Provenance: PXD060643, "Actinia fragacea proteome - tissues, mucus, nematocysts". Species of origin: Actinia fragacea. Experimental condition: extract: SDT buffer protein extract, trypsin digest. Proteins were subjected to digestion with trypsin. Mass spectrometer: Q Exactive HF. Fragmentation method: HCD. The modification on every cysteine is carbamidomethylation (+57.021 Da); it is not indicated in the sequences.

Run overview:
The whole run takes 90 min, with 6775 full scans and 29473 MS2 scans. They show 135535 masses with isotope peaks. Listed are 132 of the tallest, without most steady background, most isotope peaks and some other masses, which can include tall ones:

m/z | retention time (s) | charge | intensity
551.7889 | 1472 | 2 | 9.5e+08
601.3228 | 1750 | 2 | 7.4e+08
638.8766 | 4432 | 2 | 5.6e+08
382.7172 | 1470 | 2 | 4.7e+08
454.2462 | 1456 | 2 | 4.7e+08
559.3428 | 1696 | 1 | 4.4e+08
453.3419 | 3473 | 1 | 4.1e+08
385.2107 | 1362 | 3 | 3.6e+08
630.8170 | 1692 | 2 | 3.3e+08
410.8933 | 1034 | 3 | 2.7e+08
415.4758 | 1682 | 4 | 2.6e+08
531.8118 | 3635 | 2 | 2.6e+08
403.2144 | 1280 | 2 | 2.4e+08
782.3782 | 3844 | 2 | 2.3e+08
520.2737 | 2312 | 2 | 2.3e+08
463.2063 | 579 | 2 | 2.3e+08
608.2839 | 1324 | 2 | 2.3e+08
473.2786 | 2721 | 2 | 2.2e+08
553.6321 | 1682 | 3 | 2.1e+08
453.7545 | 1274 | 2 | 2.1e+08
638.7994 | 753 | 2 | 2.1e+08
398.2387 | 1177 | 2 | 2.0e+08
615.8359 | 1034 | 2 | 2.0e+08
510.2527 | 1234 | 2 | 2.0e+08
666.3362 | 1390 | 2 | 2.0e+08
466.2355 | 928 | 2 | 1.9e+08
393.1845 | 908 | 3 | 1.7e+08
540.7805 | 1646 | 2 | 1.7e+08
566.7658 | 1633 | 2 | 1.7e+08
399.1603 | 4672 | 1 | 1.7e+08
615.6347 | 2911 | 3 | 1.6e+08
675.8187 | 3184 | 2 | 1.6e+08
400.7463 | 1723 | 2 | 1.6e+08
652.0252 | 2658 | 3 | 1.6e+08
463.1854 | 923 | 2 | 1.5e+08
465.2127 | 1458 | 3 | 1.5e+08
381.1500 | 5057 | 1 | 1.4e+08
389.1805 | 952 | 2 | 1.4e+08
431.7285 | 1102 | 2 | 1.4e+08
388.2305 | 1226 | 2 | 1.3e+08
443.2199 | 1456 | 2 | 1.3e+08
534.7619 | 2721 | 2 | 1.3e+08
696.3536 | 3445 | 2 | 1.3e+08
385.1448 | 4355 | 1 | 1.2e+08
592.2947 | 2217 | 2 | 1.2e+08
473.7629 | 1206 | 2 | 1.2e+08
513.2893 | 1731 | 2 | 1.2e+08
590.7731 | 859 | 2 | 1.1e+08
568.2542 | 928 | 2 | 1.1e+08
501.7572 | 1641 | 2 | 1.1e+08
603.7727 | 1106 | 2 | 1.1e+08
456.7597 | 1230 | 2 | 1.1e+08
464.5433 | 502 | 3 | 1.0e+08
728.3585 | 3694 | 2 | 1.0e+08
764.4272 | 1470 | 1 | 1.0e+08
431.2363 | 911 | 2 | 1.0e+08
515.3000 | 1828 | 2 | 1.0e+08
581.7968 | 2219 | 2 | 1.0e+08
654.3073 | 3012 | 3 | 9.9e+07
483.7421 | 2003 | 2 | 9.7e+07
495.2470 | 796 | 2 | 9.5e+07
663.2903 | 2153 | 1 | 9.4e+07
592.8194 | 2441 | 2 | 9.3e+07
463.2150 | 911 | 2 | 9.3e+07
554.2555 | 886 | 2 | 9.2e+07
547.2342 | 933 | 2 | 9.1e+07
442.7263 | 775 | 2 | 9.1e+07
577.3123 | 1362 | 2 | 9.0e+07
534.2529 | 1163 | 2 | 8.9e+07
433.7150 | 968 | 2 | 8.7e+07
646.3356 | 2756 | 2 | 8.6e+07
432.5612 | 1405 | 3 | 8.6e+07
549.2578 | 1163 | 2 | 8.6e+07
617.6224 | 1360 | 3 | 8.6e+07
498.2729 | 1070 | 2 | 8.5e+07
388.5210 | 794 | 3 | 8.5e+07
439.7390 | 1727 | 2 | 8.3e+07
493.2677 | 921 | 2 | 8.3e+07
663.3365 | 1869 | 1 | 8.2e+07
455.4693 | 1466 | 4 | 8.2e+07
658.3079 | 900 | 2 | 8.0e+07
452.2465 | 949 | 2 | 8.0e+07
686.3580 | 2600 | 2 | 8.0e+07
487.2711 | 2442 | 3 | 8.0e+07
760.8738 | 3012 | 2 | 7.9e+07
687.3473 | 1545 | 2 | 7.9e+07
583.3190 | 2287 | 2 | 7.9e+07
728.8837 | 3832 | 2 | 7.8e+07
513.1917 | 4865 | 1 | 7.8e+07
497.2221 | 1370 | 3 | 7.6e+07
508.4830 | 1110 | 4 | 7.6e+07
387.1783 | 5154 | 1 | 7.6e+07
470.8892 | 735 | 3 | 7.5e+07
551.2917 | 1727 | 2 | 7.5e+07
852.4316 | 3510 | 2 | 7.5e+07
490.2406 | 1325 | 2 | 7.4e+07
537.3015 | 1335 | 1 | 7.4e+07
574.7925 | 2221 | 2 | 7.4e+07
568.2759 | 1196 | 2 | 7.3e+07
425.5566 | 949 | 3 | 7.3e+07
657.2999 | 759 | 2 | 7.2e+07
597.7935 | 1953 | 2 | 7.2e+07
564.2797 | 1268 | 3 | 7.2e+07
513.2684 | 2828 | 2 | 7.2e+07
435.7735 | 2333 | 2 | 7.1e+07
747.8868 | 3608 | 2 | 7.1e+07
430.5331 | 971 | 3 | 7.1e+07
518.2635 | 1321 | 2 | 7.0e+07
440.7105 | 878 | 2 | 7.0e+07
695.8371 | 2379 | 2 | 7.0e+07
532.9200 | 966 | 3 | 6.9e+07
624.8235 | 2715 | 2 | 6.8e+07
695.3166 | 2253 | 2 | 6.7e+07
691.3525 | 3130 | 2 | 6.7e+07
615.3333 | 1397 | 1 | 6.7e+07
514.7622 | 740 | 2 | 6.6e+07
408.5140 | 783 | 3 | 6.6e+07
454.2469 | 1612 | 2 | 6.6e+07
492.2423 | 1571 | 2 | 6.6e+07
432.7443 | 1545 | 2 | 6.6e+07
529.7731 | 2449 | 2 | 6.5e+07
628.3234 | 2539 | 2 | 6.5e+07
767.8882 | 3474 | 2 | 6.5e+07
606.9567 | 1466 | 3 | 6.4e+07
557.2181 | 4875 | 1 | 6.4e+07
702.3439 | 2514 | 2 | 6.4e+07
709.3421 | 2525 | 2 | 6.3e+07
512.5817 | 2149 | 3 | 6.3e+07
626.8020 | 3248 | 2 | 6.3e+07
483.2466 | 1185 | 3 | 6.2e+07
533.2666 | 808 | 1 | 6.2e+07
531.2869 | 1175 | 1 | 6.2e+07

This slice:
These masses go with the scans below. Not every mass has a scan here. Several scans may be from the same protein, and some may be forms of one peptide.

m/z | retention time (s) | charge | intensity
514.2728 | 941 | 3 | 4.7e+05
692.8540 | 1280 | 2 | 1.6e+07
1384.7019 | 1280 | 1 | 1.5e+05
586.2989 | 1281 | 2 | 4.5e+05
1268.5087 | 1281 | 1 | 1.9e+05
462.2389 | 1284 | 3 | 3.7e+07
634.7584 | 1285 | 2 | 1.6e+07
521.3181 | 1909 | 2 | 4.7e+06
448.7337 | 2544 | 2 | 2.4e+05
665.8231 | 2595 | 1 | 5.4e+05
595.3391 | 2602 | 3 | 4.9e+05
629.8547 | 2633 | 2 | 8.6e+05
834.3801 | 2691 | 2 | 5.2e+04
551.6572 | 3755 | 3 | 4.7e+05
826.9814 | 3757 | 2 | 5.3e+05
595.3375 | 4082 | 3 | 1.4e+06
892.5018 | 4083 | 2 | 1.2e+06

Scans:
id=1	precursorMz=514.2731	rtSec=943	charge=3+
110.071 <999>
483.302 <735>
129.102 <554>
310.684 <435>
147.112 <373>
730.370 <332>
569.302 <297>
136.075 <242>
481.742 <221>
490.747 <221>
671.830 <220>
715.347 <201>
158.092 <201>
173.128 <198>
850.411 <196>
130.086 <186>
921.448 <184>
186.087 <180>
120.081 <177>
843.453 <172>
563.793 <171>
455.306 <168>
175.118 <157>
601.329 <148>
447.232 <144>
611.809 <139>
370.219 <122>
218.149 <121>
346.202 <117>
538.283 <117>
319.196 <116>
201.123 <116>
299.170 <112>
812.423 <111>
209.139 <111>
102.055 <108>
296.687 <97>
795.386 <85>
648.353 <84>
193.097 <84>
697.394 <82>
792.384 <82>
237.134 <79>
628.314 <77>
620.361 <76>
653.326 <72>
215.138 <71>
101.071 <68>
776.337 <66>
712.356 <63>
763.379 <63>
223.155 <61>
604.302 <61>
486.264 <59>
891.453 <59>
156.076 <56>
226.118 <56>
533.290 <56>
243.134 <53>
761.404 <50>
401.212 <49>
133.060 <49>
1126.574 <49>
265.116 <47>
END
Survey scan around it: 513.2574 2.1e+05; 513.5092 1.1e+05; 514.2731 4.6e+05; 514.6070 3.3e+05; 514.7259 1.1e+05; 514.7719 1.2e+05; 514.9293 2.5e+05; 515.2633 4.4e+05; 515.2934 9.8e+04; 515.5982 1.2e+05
Fragment matches:
102.055 → immonium E
110.071 → immonium H
129.102 → y1-H2O
130.086 → y1-NH3
147.112 → y1
201.123 → y2-NH3
215.138 → internal LE-CO
218.149 → y2
243.134 → internal LE
310.684 → b5++
319.196 → y3
346.202 → b6++
370.219 → b3
447.232 → b8++
455.306 → a4
481.742 → b9-H2O++
483.302 → b4
490.747 → b9++
538.283 → b10-H2O++
611.809 → b11++
620.361 → b5
648.353 → y6
653.326 → b12-H2O++
761.404 → b7-NH3
763.379 → y7
850.411 → y8
921.448 → y9
Proposed sequence: RNVLHASDSLETAK, probability 99%
Source protein: Nucleoside diphosphate kinase (LOC116296968, A0A6P8I8H1, Actinia tenebrosa)

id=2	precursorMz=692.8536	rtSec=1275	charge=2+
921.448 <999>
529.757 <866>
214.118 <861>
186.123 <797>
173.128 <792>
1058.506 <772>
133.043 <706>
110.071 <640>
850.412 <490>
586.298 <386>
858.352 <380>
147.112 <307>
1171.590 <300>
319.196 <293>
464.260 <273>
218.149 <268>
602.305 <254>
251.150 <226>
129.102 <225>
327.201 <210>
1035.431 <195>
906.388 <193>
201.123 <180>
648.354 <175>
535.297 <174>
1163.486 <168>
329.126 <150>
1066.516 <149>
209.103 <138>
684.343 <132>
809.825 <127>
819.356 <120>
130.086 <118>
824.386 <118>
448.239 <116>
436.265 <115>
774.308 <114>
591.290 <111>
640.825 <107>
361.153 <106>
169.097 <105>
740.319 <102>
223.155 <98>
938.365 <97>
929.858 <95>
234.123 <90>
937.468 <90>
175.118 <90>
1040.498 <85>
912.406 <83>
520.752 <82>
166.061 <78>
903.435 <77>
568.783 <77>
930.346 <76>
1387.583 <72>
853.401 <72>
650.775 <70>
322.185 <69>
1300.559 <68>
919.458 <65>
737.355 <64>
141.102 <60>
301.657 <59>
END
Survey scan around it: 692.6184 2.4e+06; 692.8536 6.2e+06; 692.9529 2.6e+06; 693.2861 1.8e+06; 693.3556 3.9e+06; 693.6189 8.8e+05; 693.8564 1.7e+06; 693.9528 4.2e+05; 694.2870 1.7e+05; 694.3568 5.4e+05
Relative to scan 1, the neutral mass is about 156.10 Da lighter. Recurring here: that scan's y1, y2, y3, y6, y8 and y9. Shifted by that mass: that scan's b3 to 214.118 (b2 here), b4 to 327.201 (b3 here), b5 to 464.260 (b4 here).
Fragment matches:
110.071 → immonium H
129.102 → y1-H2O
130.086 → y1-NH3
147.112 → y1
186.123 → a2
201.123 → y2-NH3
209.103 → internal HA
214.118 → b2
218.149 → y2
223.155 → internal LH-CO
251.150 → internal LH
319.196 → y3
322.185 → internal LHA
327.201 → b3
436.265 → a4
448.239 → y4
464.260 → b4
520.752 → y10-H2O++
529.757 → y10++
535.297 → b5
586.298 → y11++
648.354 → y6
684.343 → p-NH3++
737.355 → b7
824.386 → b8
850.412 → y8
903.435 → y9-H2O
919.458 → b9-H2O
921.448 → y9
937.468 → b9
1040.498 → y10-H2O
1058.506 → y10
1066.516 → b10
1171.590 → y11
Proposed sequence: NVLHASDSLETAK, probability 99%
Source protein: Nucleoside diphosphate kinase (LOC116296968, A0A6P8I8H1, Actinia tenebrosa)

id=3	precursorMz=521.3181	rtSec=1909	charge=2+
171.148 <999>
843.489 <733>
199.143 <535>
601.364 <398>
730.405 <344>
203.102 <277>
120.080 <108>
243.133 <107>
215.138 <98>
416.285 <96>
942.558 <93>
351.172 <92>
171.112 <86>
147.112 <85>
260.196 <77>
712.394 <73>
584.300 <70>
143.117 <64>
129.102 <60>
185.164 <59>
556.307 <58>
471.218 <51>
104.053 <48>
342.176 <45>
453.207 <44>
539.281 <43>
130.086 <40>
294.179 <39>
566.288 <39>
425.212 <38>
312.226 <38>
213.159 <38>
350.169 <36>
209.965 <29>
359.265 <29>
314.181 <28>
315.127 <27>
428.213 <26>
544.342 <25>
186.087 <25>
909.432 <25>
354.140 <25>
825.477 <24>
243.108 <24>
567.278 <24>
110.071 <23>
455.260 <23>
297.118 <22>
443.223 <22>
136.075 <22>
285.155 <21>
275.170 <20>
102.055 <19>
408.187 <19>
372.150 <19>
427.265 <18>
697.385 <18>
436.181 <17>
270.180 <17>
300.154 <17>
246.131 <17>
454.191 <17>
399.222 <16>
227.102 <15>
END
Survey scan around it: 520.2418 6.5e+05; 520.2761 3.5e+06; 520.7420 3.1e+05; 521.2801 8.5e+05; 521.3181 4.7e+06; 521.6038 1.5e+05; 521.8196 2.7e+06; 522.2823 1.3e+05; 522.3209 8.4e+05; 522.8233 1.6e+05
Fragment matches:
102.055 → immonium E
129.102 → y1-H2O
130.086 → y1-NH3
147.112 → y1
171.148 → a2
185.164 → internal VL-CO
186.087 → internal GQ
199.143 → b2
213.159 → internal VL
215.138 → internal LE-CO
243.108 → internal GQG
243.133 → internal LE
260.196 → y2
270.180 → internal GVI
285.155 → internal QGV
297.118 → internal EGQ-H2O
300.154 → internal LEG
312.226 → b3
315.127 → internal EGQ
342.176 → internal GQGV
359.265 → y3
372.150 → internal EGQG
399.222 → internal VLEG
416.285 → y4
428.213 → internal LEGQ
544.342 → y5
601.364 → y6
712.394 → y7-H2O
730.405 → y7
825.477 → y8-H2O
843.489 → y8
942.558 → y9
Proposed sequence: VVLEGQGVIK, probability 99%
Source protein: Nucleoside diphosphate kinase (LOC116296968, A0A6P8I8H1, Actinia tenebrosa)

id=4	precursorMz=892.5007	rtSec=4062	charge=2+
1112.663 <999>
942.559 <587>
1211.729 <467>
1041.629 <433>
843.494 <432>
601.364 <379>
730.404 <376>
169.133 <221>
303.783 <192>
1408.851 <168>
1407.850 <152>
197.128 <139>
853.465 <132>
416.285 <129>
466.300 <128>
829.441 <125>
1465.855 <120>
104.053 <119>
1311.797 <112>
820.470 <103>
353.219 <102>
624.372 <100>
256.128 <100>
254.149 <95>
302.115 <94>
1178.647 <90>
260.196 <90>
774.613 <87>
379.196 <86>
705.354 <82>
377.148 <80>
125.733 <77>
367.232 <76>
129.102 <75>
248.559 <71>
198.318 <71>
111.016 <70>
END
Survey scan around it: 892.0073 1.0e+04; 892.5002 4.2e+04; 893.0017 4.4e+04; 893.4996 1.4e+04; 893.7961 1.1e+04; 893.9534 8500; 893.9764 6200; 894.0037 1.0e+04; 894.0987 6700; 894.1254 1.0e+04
Against scan 3, the neutral mass is about 742.37 Da heavier. Shared peaks include that scan's y2, y4, y6, y7, y8 and y9.
Fragment matches:
104.053 → immonium M
129.102 → y1-H2O
169.133 → internal PV-CO
197.128 → internal PV
254.149 → internal GPV
256.128 → internal TGP
260.196 → y2
302.115 → b3-H2O
353.219 → internal GPVV
367.232 → internal PVVA
377.148 → b4
416.285 → y4
466.300 → internal PVVAV
601.364 → y6
730.404 → y7
843.494 → y8
942.559 → y9
1041.629 → y10
1112.663 → y11
1211.729 → y12
1407.850 → y14
1408.851 → y14 iso1
Proposed sequence: MSTGPVVAVVLEGQGVIK, probability 99%
Source protein: Nucleoside diphosphate kinase (LOC116296968, A0A6P8I8H1, Actinia tenebrosa)

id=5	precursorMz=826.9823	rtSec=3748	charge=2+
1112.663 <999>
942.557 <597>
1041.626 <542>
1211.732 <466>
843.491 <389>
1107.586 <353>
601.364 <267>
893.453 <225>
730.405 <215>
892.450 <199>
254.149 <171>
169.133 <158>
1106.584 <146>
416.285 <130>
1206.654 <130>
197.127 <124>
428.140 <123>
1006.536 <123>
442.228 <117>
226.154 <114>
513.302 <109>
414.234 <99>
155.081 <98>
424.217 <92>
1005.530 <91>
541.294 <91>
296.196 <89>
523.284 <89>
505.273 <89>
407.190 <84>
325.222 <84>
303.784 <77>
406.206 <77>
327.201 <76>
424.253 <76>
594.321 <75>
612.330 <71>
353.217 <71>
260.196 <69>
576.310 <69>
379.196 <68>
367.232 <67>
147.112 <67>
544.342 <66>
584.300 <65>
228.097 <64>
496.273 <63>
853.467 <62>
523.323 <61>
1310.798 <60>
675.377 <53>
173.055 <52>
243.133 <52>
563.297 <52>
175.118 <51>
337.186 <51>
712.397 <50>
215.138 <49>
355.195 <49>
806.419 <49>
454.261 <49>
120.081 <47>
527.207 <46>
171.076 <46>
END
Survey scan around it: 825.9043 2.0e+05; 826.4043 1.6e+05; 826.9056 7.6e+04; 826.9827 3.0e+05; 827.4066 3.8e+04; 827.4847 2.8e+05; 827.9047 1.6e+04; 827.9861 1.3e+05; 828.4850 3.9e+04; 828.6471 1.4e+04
Against scan 4, the neutral mass is about 131.04 Da lighter. Shared peaks include scan 4's y4, y6, y7, y8, y9, y10, y11 and y12.
Fragment matches:
147.112 → y1
155.081 → internal GP
169.133 → internal PV-CO
171.076 → b2-H2O
197.127 → internal PV
215.138 → internal LE-CO
228.097 → b3-H2O
243.133 → internal LE
254.149 → internal GPV
260.196 → y2
296.196 → internal PVV
353.217 → internal GPVV
355.195 → internal TGPV
367.232 → internal PVVA
414.234 → a5
416.285 → y4
424.217 → b5-H2O
442.228 → b5
513.302 → a6
523.284 → b6-H2O
541.294 → b6
544.342 → y5
594.321 → b7-H2O
601.364 → y6
612.330 → b7
712.397 → y7-H2O
730.405 → y7
843.491 → y8
942.557 → y9
1041.626 → y10
1112.663 → y11
1211.732 → y12
1310.798 → y13
Proposed sequence: STGPVVAVVLEGQGVIK, probability 99%
Source protein: Nucleoside diphosphate kinase (LOC116296968, A0A6P8I8H1, Actinia tenebrosa)

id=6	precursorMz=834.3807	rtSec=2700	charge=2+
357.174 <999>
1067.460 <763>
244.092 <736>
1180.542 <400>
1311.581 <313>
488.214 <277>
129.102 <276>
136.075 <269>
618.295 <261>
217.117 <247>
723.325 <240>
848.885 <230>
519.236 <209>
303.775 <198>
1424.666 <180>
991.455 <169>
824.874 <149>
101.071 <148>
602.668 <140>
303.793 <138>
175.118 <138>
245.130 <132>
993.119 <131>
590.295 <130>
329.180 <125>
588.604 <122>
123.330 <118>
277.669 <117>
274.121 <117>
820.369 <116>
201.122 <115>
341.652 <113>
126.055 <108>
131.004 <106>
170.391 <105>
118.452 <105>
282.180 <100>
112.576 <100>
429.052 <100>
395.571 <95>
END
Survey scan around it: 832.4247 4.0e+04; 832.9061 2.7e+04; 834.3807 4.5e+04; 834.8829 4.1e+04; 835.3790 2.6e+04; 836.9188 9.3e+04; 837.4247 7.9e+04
Fragment matches:
101.071 → immonium Q
129.102 → y1-H2O
201.122 → internal IS
244.092 → b2
245.130 → internal LM
329.180 → a3
357.174 → b3
488.214 → b4
519.236 → y4
723.325 → y6
1067.460 → y9
1180.542 → y10
1311.581 → y11
1424.666 → y12
Proposed sequence: NELMISQEGFDQEK, probability 90%
Source protein: Shootin-1-like isoform X1 (LOC116308419, A0A6P8J4T2, Actinia tenebrosa)

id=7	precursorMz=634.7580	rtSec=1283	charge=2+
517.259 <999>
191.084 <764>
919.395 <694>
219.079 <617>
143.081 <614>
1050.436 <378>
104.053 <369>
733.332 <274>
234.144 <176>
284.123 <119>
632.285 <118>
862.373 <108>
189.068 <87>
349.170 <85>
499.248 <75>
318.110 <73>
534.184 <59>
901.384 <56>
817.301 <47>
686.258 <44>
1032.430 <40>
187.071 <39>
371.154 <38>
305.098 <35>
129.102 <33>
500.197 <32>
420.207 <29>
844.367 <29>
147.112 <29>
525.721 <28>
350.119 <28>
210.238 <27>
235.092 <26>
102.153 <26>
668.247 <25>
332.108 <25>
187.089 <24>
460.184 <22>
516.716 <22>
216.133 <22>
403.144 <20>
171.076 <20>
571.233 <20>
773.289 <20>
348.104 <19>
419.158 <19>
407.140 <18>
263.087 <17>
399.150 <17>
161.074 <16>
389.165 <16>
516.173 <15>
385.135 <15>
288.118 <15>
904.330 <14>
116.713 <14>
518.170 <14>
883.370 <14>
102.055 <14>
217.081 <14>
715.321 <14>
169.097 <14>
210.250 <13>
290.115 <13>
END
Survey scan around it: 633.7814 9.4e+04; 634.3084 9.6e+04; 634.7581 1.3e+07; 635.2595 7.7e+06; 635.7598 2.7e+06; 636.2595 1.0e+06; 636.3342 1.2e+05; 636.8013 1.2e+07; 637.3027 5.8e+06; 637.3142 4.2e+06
Fragment matches:
102.055 → immonium E
104.053 → immonium M
129.102 → y1-H2O
147.112 → y1
161.074 → internal MG-CO
169.097 → internal PA
187.071 → internal GE
189.068 → internal MG
191.084 → a2
216.133 → y2-H2O
217.081 → internal TD
219.079 → b2
234.144 → y2
235.092 → internal MM-CO
263.087 → internal MM
284.123 → internal DPA
288.118 → internal GET
318.110 → internal MGE
332.108 → b3-H2O
349.170 → y3
350.119 → b3
371.154 → internal PADS
399.150 → internal DPAD
403.144 → internal GETD
407.140 → b4
419.158 → internal MGET
420.207 → y4
499.248 → y5-H2O
516.716 → y10-H2O++
517.259 → y5
518.170 → b5-H2O
525.721 → y10++
632.285 → y6
715.321 → y7-H2O
733.332 → y7
844.367 → y8-H2O
862.373 → y8
901.384 → y9-H2O
919.395 → y9
1032.430 → y10-H2O
1050.436 → y10
Proposed sequence: SMMGETDPADSK, probability 99%
Source protein: Nucleoside diphosphate kinase (LOC116296968, A0A6P8I8H1, Actinia tenebrosa)

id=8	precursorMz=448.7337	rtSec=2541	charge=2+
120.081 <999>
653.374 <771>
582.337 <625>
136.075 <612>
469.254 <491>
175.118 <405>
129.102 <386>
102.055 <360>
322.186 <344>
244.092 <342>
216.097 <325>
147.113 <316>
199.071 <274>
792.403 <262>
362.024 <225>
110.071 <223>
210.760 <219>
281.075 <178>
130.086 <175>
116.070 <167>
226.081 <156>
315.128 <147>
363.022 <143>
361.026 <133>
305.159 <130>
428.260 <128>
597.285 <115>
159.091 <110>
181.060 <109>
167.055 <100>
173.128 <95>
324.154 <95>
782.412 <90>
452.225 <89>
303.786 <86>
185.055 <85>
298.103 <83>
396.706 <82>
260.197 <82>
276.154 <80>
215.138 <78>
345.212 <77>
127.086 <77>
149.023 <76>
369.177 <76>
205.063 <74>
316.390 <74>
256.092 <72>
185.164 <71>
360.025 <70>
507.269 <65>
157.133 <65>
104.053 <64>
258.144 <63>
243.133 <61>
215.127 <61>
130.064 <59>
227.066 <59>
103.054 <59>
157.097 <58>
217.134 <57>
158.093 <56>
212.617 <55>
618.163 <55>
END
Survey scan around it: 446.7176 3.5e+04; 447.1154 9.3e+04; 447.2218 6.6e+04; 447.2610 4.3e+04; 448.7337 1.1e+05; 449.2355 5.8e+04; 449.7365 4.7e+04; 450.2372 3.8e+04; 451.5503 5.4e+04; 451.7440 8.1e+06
Fragment matches:
102.055 → immonium E
120.081 → immonium F
158.093 → y1-NH3
175.118 → y1
216.097 → a2
226.081 → b2-H2O
227.066 → b2-NH3
244.092 → b2
298.103 → b3-NH3
305.159 → y2-NH3
315.128 → b3
322.186 → y2
452.225 → y3-NH3
469.254 → y3
582.337 → y4
653.374 → y5
782.412 → y6
Proposed sequence: NEALFFR, probability 99%
Source protein: Malic enzyme (LOC116304475, A0A6P8ISW7, Actinia tenebrosa)

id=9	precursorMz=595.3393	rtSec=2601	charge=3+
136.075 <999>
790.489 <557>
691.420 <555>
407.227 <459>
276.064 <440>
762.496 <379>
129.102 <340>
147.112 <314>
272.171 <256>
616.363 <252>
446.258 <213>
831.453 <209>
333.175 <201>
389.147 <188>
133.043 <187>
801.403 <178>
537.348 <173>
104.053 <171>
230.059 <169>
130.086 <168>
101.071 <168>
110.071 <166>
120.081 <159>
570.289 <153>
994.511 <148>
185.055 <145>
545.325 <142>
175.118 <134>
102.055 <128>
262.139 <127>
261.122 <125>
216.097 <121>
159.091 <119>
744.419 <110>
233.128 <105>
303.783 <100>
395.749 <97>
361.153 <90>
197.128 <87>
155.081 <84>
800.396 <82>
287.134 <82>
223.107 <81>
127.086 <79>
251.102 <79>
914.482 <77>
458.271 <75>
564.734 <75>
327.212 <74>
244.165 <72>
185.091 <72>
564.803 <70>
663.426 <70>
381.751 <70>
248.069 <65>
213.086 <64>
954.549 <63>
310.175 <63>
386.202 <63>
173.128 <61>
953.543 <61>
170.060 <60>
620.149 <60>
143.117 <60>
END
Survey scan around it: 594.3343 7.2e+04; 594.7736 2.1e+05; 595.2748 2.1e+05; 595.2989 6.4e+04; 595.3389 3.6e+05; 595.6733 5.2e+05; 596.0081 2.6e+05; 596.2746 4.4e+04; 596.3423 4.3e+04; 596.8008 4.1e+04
Fragment matches:
101.071 → immonium Q
127.086 → internal PG-CO
129.102 → y1-H2O
130.086 → y1-NH3
136.075 → immonium Y
143.117 → a2
147.112 → y1
155.081 → internal PG
216.097 → internal SQ
223.107 → internal YS-CO
251.102 → internal YS
262.139 → y2
287.134 → internal SQA
327.212 → b3
333.175 → y3
386.202 → internal SQAV
395.749 → b8++
407.227 → y8-H2O++
446.258 → y4
537.348 → b5
545.325 → y5
616.363 → y6
663.426 → a7
691.420 → b7
744.419 → y7
762.496 → a8
790.489 → b8
831.453 → y8
953.543 → b9
954.549 → b9 iso1
994.511 → y9
Proposed sequence: GIRPLPGVYSQAVIADK, probability 99%
Source protein: 2-iminobutanoate/2-iminopropanoate deaminase-like isoform X1 (LOC116288938, A0A6P8H5L8, Actinia tenebrosa)

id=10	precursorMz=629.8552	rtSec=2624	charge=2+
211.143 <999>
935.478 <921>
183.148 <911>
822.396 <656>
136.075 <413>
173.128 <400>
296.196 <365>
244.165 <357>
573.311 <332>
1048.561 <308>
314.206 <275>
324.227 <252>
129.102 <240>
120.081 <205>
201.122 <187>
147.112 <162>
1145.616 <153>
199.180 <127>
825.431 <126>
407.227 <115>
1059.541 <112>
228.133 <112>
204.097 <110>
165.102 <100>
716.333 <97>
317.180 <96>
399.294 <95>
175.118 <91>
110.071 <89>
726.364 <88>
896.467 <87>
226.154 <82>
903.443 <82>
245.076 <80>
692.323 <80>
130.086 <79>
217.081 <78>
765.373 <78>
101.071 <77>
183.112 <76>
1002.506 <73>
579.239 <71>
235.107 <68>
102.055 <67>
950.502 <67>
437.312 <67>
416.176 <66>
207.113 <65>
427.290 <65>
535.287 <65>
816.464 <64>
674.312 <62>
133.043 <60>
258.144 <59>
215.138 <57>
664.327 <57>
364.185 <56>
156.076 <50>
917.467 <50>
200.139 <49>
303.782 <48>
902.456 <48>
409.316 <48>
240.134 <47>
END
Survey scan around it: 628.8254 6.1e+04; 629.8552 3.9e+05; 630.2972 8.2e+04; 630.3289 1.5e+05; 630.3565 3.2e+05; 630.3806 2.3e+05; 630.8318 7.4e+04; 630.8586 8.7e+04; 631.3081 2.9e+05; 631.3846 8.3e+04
Fragment matches:
101.071 → immonium Q
102.055 → immonium E
129.102 → y1-H2O
130.086 → y1-NH3
136.075 → immonium Y
147.112 → y1
183.148 → a2
211.143 → b2
226.154 → y2-H2O
244.165 → y2
324.227 → b3
407.227 → y3
409.316 → a4
416.176 → internal GTEQ
437.312 → b4
535.287 → y4
573.311 → y10++
664.327 → y5
765.373 → y6
822.396 → y7
917.467 → y8-H2O
935.478 → y8
1048.561 → y9
1145.616 → y10
Proposed sequence: IPIIGTEQYPK, probability 99%
Source protein: Isochorismatase domain-containing protein 1-like (LOC116298467, A0A6P8I4K3, Actinia tenebrosa)

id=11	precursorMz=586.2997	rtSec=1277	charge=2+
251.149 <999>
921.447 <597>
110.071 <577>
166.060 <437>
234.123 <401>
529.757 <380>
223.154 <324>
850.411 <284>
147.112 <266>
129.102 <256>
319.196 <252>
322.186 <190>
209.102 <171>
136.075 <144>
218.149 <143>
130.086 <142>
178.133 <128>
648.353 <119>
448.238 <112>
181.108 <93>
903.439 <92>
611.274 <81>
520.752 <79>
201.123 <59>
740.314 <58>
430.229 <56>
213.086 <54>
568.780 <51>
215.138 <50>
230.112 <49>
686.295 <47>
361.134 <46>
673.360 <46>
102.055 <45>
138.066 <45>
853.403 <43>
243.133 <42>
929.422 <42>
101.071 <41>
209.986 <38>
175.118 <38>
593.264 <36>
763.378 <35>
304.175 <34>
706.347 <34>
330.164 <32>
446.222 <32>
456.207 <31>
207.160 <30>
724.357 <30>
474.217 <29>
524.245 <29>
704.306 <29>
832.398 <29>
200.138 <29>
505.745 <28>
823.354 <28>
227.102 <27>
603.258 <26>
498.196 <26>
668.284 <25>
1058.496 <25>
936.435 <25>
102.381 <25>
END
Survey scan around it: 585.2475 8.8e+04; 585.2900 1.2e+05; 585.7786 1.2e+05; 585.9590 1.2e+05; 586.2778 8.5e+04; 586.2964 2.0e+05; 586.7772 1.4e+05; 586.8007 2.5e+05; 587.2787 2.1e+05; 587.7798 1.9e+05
Against scan 2, the neutral mass is about 213.11 Da lighter. The two peak together, so the shorter may have broken off the longer in the ion source. Recurring here: that scan's y1, y2, y3, y4, y6, y8, y9 and y10++. Moved by the same mass: that scan's b4 to 251.149 (b2 here), b5 to 322.186 (b3 here), b7 to 524.245 (b5 here), b8 to 611.274 (b6 here), b9 to 724.357 (b7 here).
Fragment matches:
102.055 → immonium E
110.071 → immonium H
129.102 → y1-H2O
130.086 → y1-NH3
147.112 → y1
181.108 → internal HA-CO
200.138 → y2-H2O
201.123 → y2-NH3
209.102 → internal HA
215.138 → internal LE-CO
218.149 → y2
223.154 → a2
243.133 → internal LE
251.149 → b2
304.175 → b3-H2O
319.196 → y3
322.186 → b3
330.164 → internal SLE
361.134 → internal ASDS
430.229 → y4-H2O
448.238 → y4
520.752 → y10-H2O++
524.245 → b5
529.757 → y10++
593.264 → b6-H2O
611.274 → b6
648.353 → y6
706.347 → b7-H2O
724.357 → b7
763.378 → y7
832.398 → y8-H2O
850.411 → y8
853.403 → b8
903.439 → y9-H2O
921.447 → y9
936.435 → b9-H2O
Proposed sequence: LHASDSLETAK, probability 99%
Source protein: Nucleoside diphosphate kinase (LOC116296968, A0A6P8I8H1, Actinia tenebrosa)

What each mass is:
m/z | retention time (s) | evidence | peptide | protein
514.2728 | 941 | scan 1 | RNVLHASDSLETAK | Nucleoside diphosphate kinase (A0A6P8I8H1)
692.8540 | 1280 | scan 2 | NVLHASDSLETAK | Nucleoside diphosphate kinase (A0A6P8I8H1)
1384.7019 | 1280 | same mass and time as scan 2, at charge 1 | NVLHASDSLETAK | Nucleoside diphosphate kinase (A0A6P8I8H1)
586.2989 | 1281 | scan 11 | LHASDSLETAK | Nucleoside diphosphate kinase (A0A6P8I8H1)
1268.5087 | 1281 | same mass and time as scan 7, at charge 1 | SMMGETDPADSK | Nucleoside diphosphate kinase (A0A6P8I8H1)
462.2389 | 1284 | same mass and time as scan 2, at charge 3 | NVLHASDSLETAK | Nucleoside diphosphate kinase (A0A6P8I8H1)
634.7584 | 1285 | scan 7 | SMMGETDPADSK | Nucleoside diphosphate kinase (A0A6P8I8H1)
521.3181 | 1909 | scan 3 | VVLEGQGVIK | Nucleoside diphosphate kinase (A0A6P8I8H1)
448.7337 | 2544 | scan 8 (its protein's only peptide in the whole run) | NEALFFR | Malic enzyme (A0A6P8ISW7) (rests on one peptide)
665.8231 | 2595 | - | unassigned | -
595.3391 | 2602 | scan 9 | GIRPLPGVYSQAVIADK | 2-iminobutanoate/2-iminopropanoate deaminase-like isoform X1 (A0A6P8H5L8)
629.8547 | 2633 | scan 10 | IPIIGTEQYPK | Isochorismatase domain-containing protein 1-like (A0A6P8I4K3)
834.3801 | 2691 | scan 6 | NELMISQEGFDQEK | Shootin-1-like isoform X1 (A0A6P8J4T2)
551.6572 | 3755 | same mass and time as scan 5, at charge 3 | STGPVVAVVLEGQGVIK | Nucleoside diphosphate kinase (A0A6P8I8H1)
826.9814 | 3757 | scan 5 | STGPVVAVVLEGQGVIK | Nucleoside diphosphate kinase (A0A6P8I8H1)
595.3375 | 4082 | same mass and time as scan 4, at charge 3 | MSTGPVVAVVLEGQGVIK | Nucleoside diphosphate kinase (A0A6P8I8H1)
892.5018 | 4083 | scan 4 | MSTGPVVAVVLEGQGVIK | Nucleoside diphosphate kinase (A0A6P8I8H1)

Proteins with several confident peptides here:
- Scans 1, 2, 3, 4, 5, 7 and 11: 7 peptides of Nucleoside diphosphate kinase (LOC116296968, A0A6P8I8H1, Actinia tenebrosa). These scans cover residues 69-86, 90-101 and 115-128 of its 151 residues.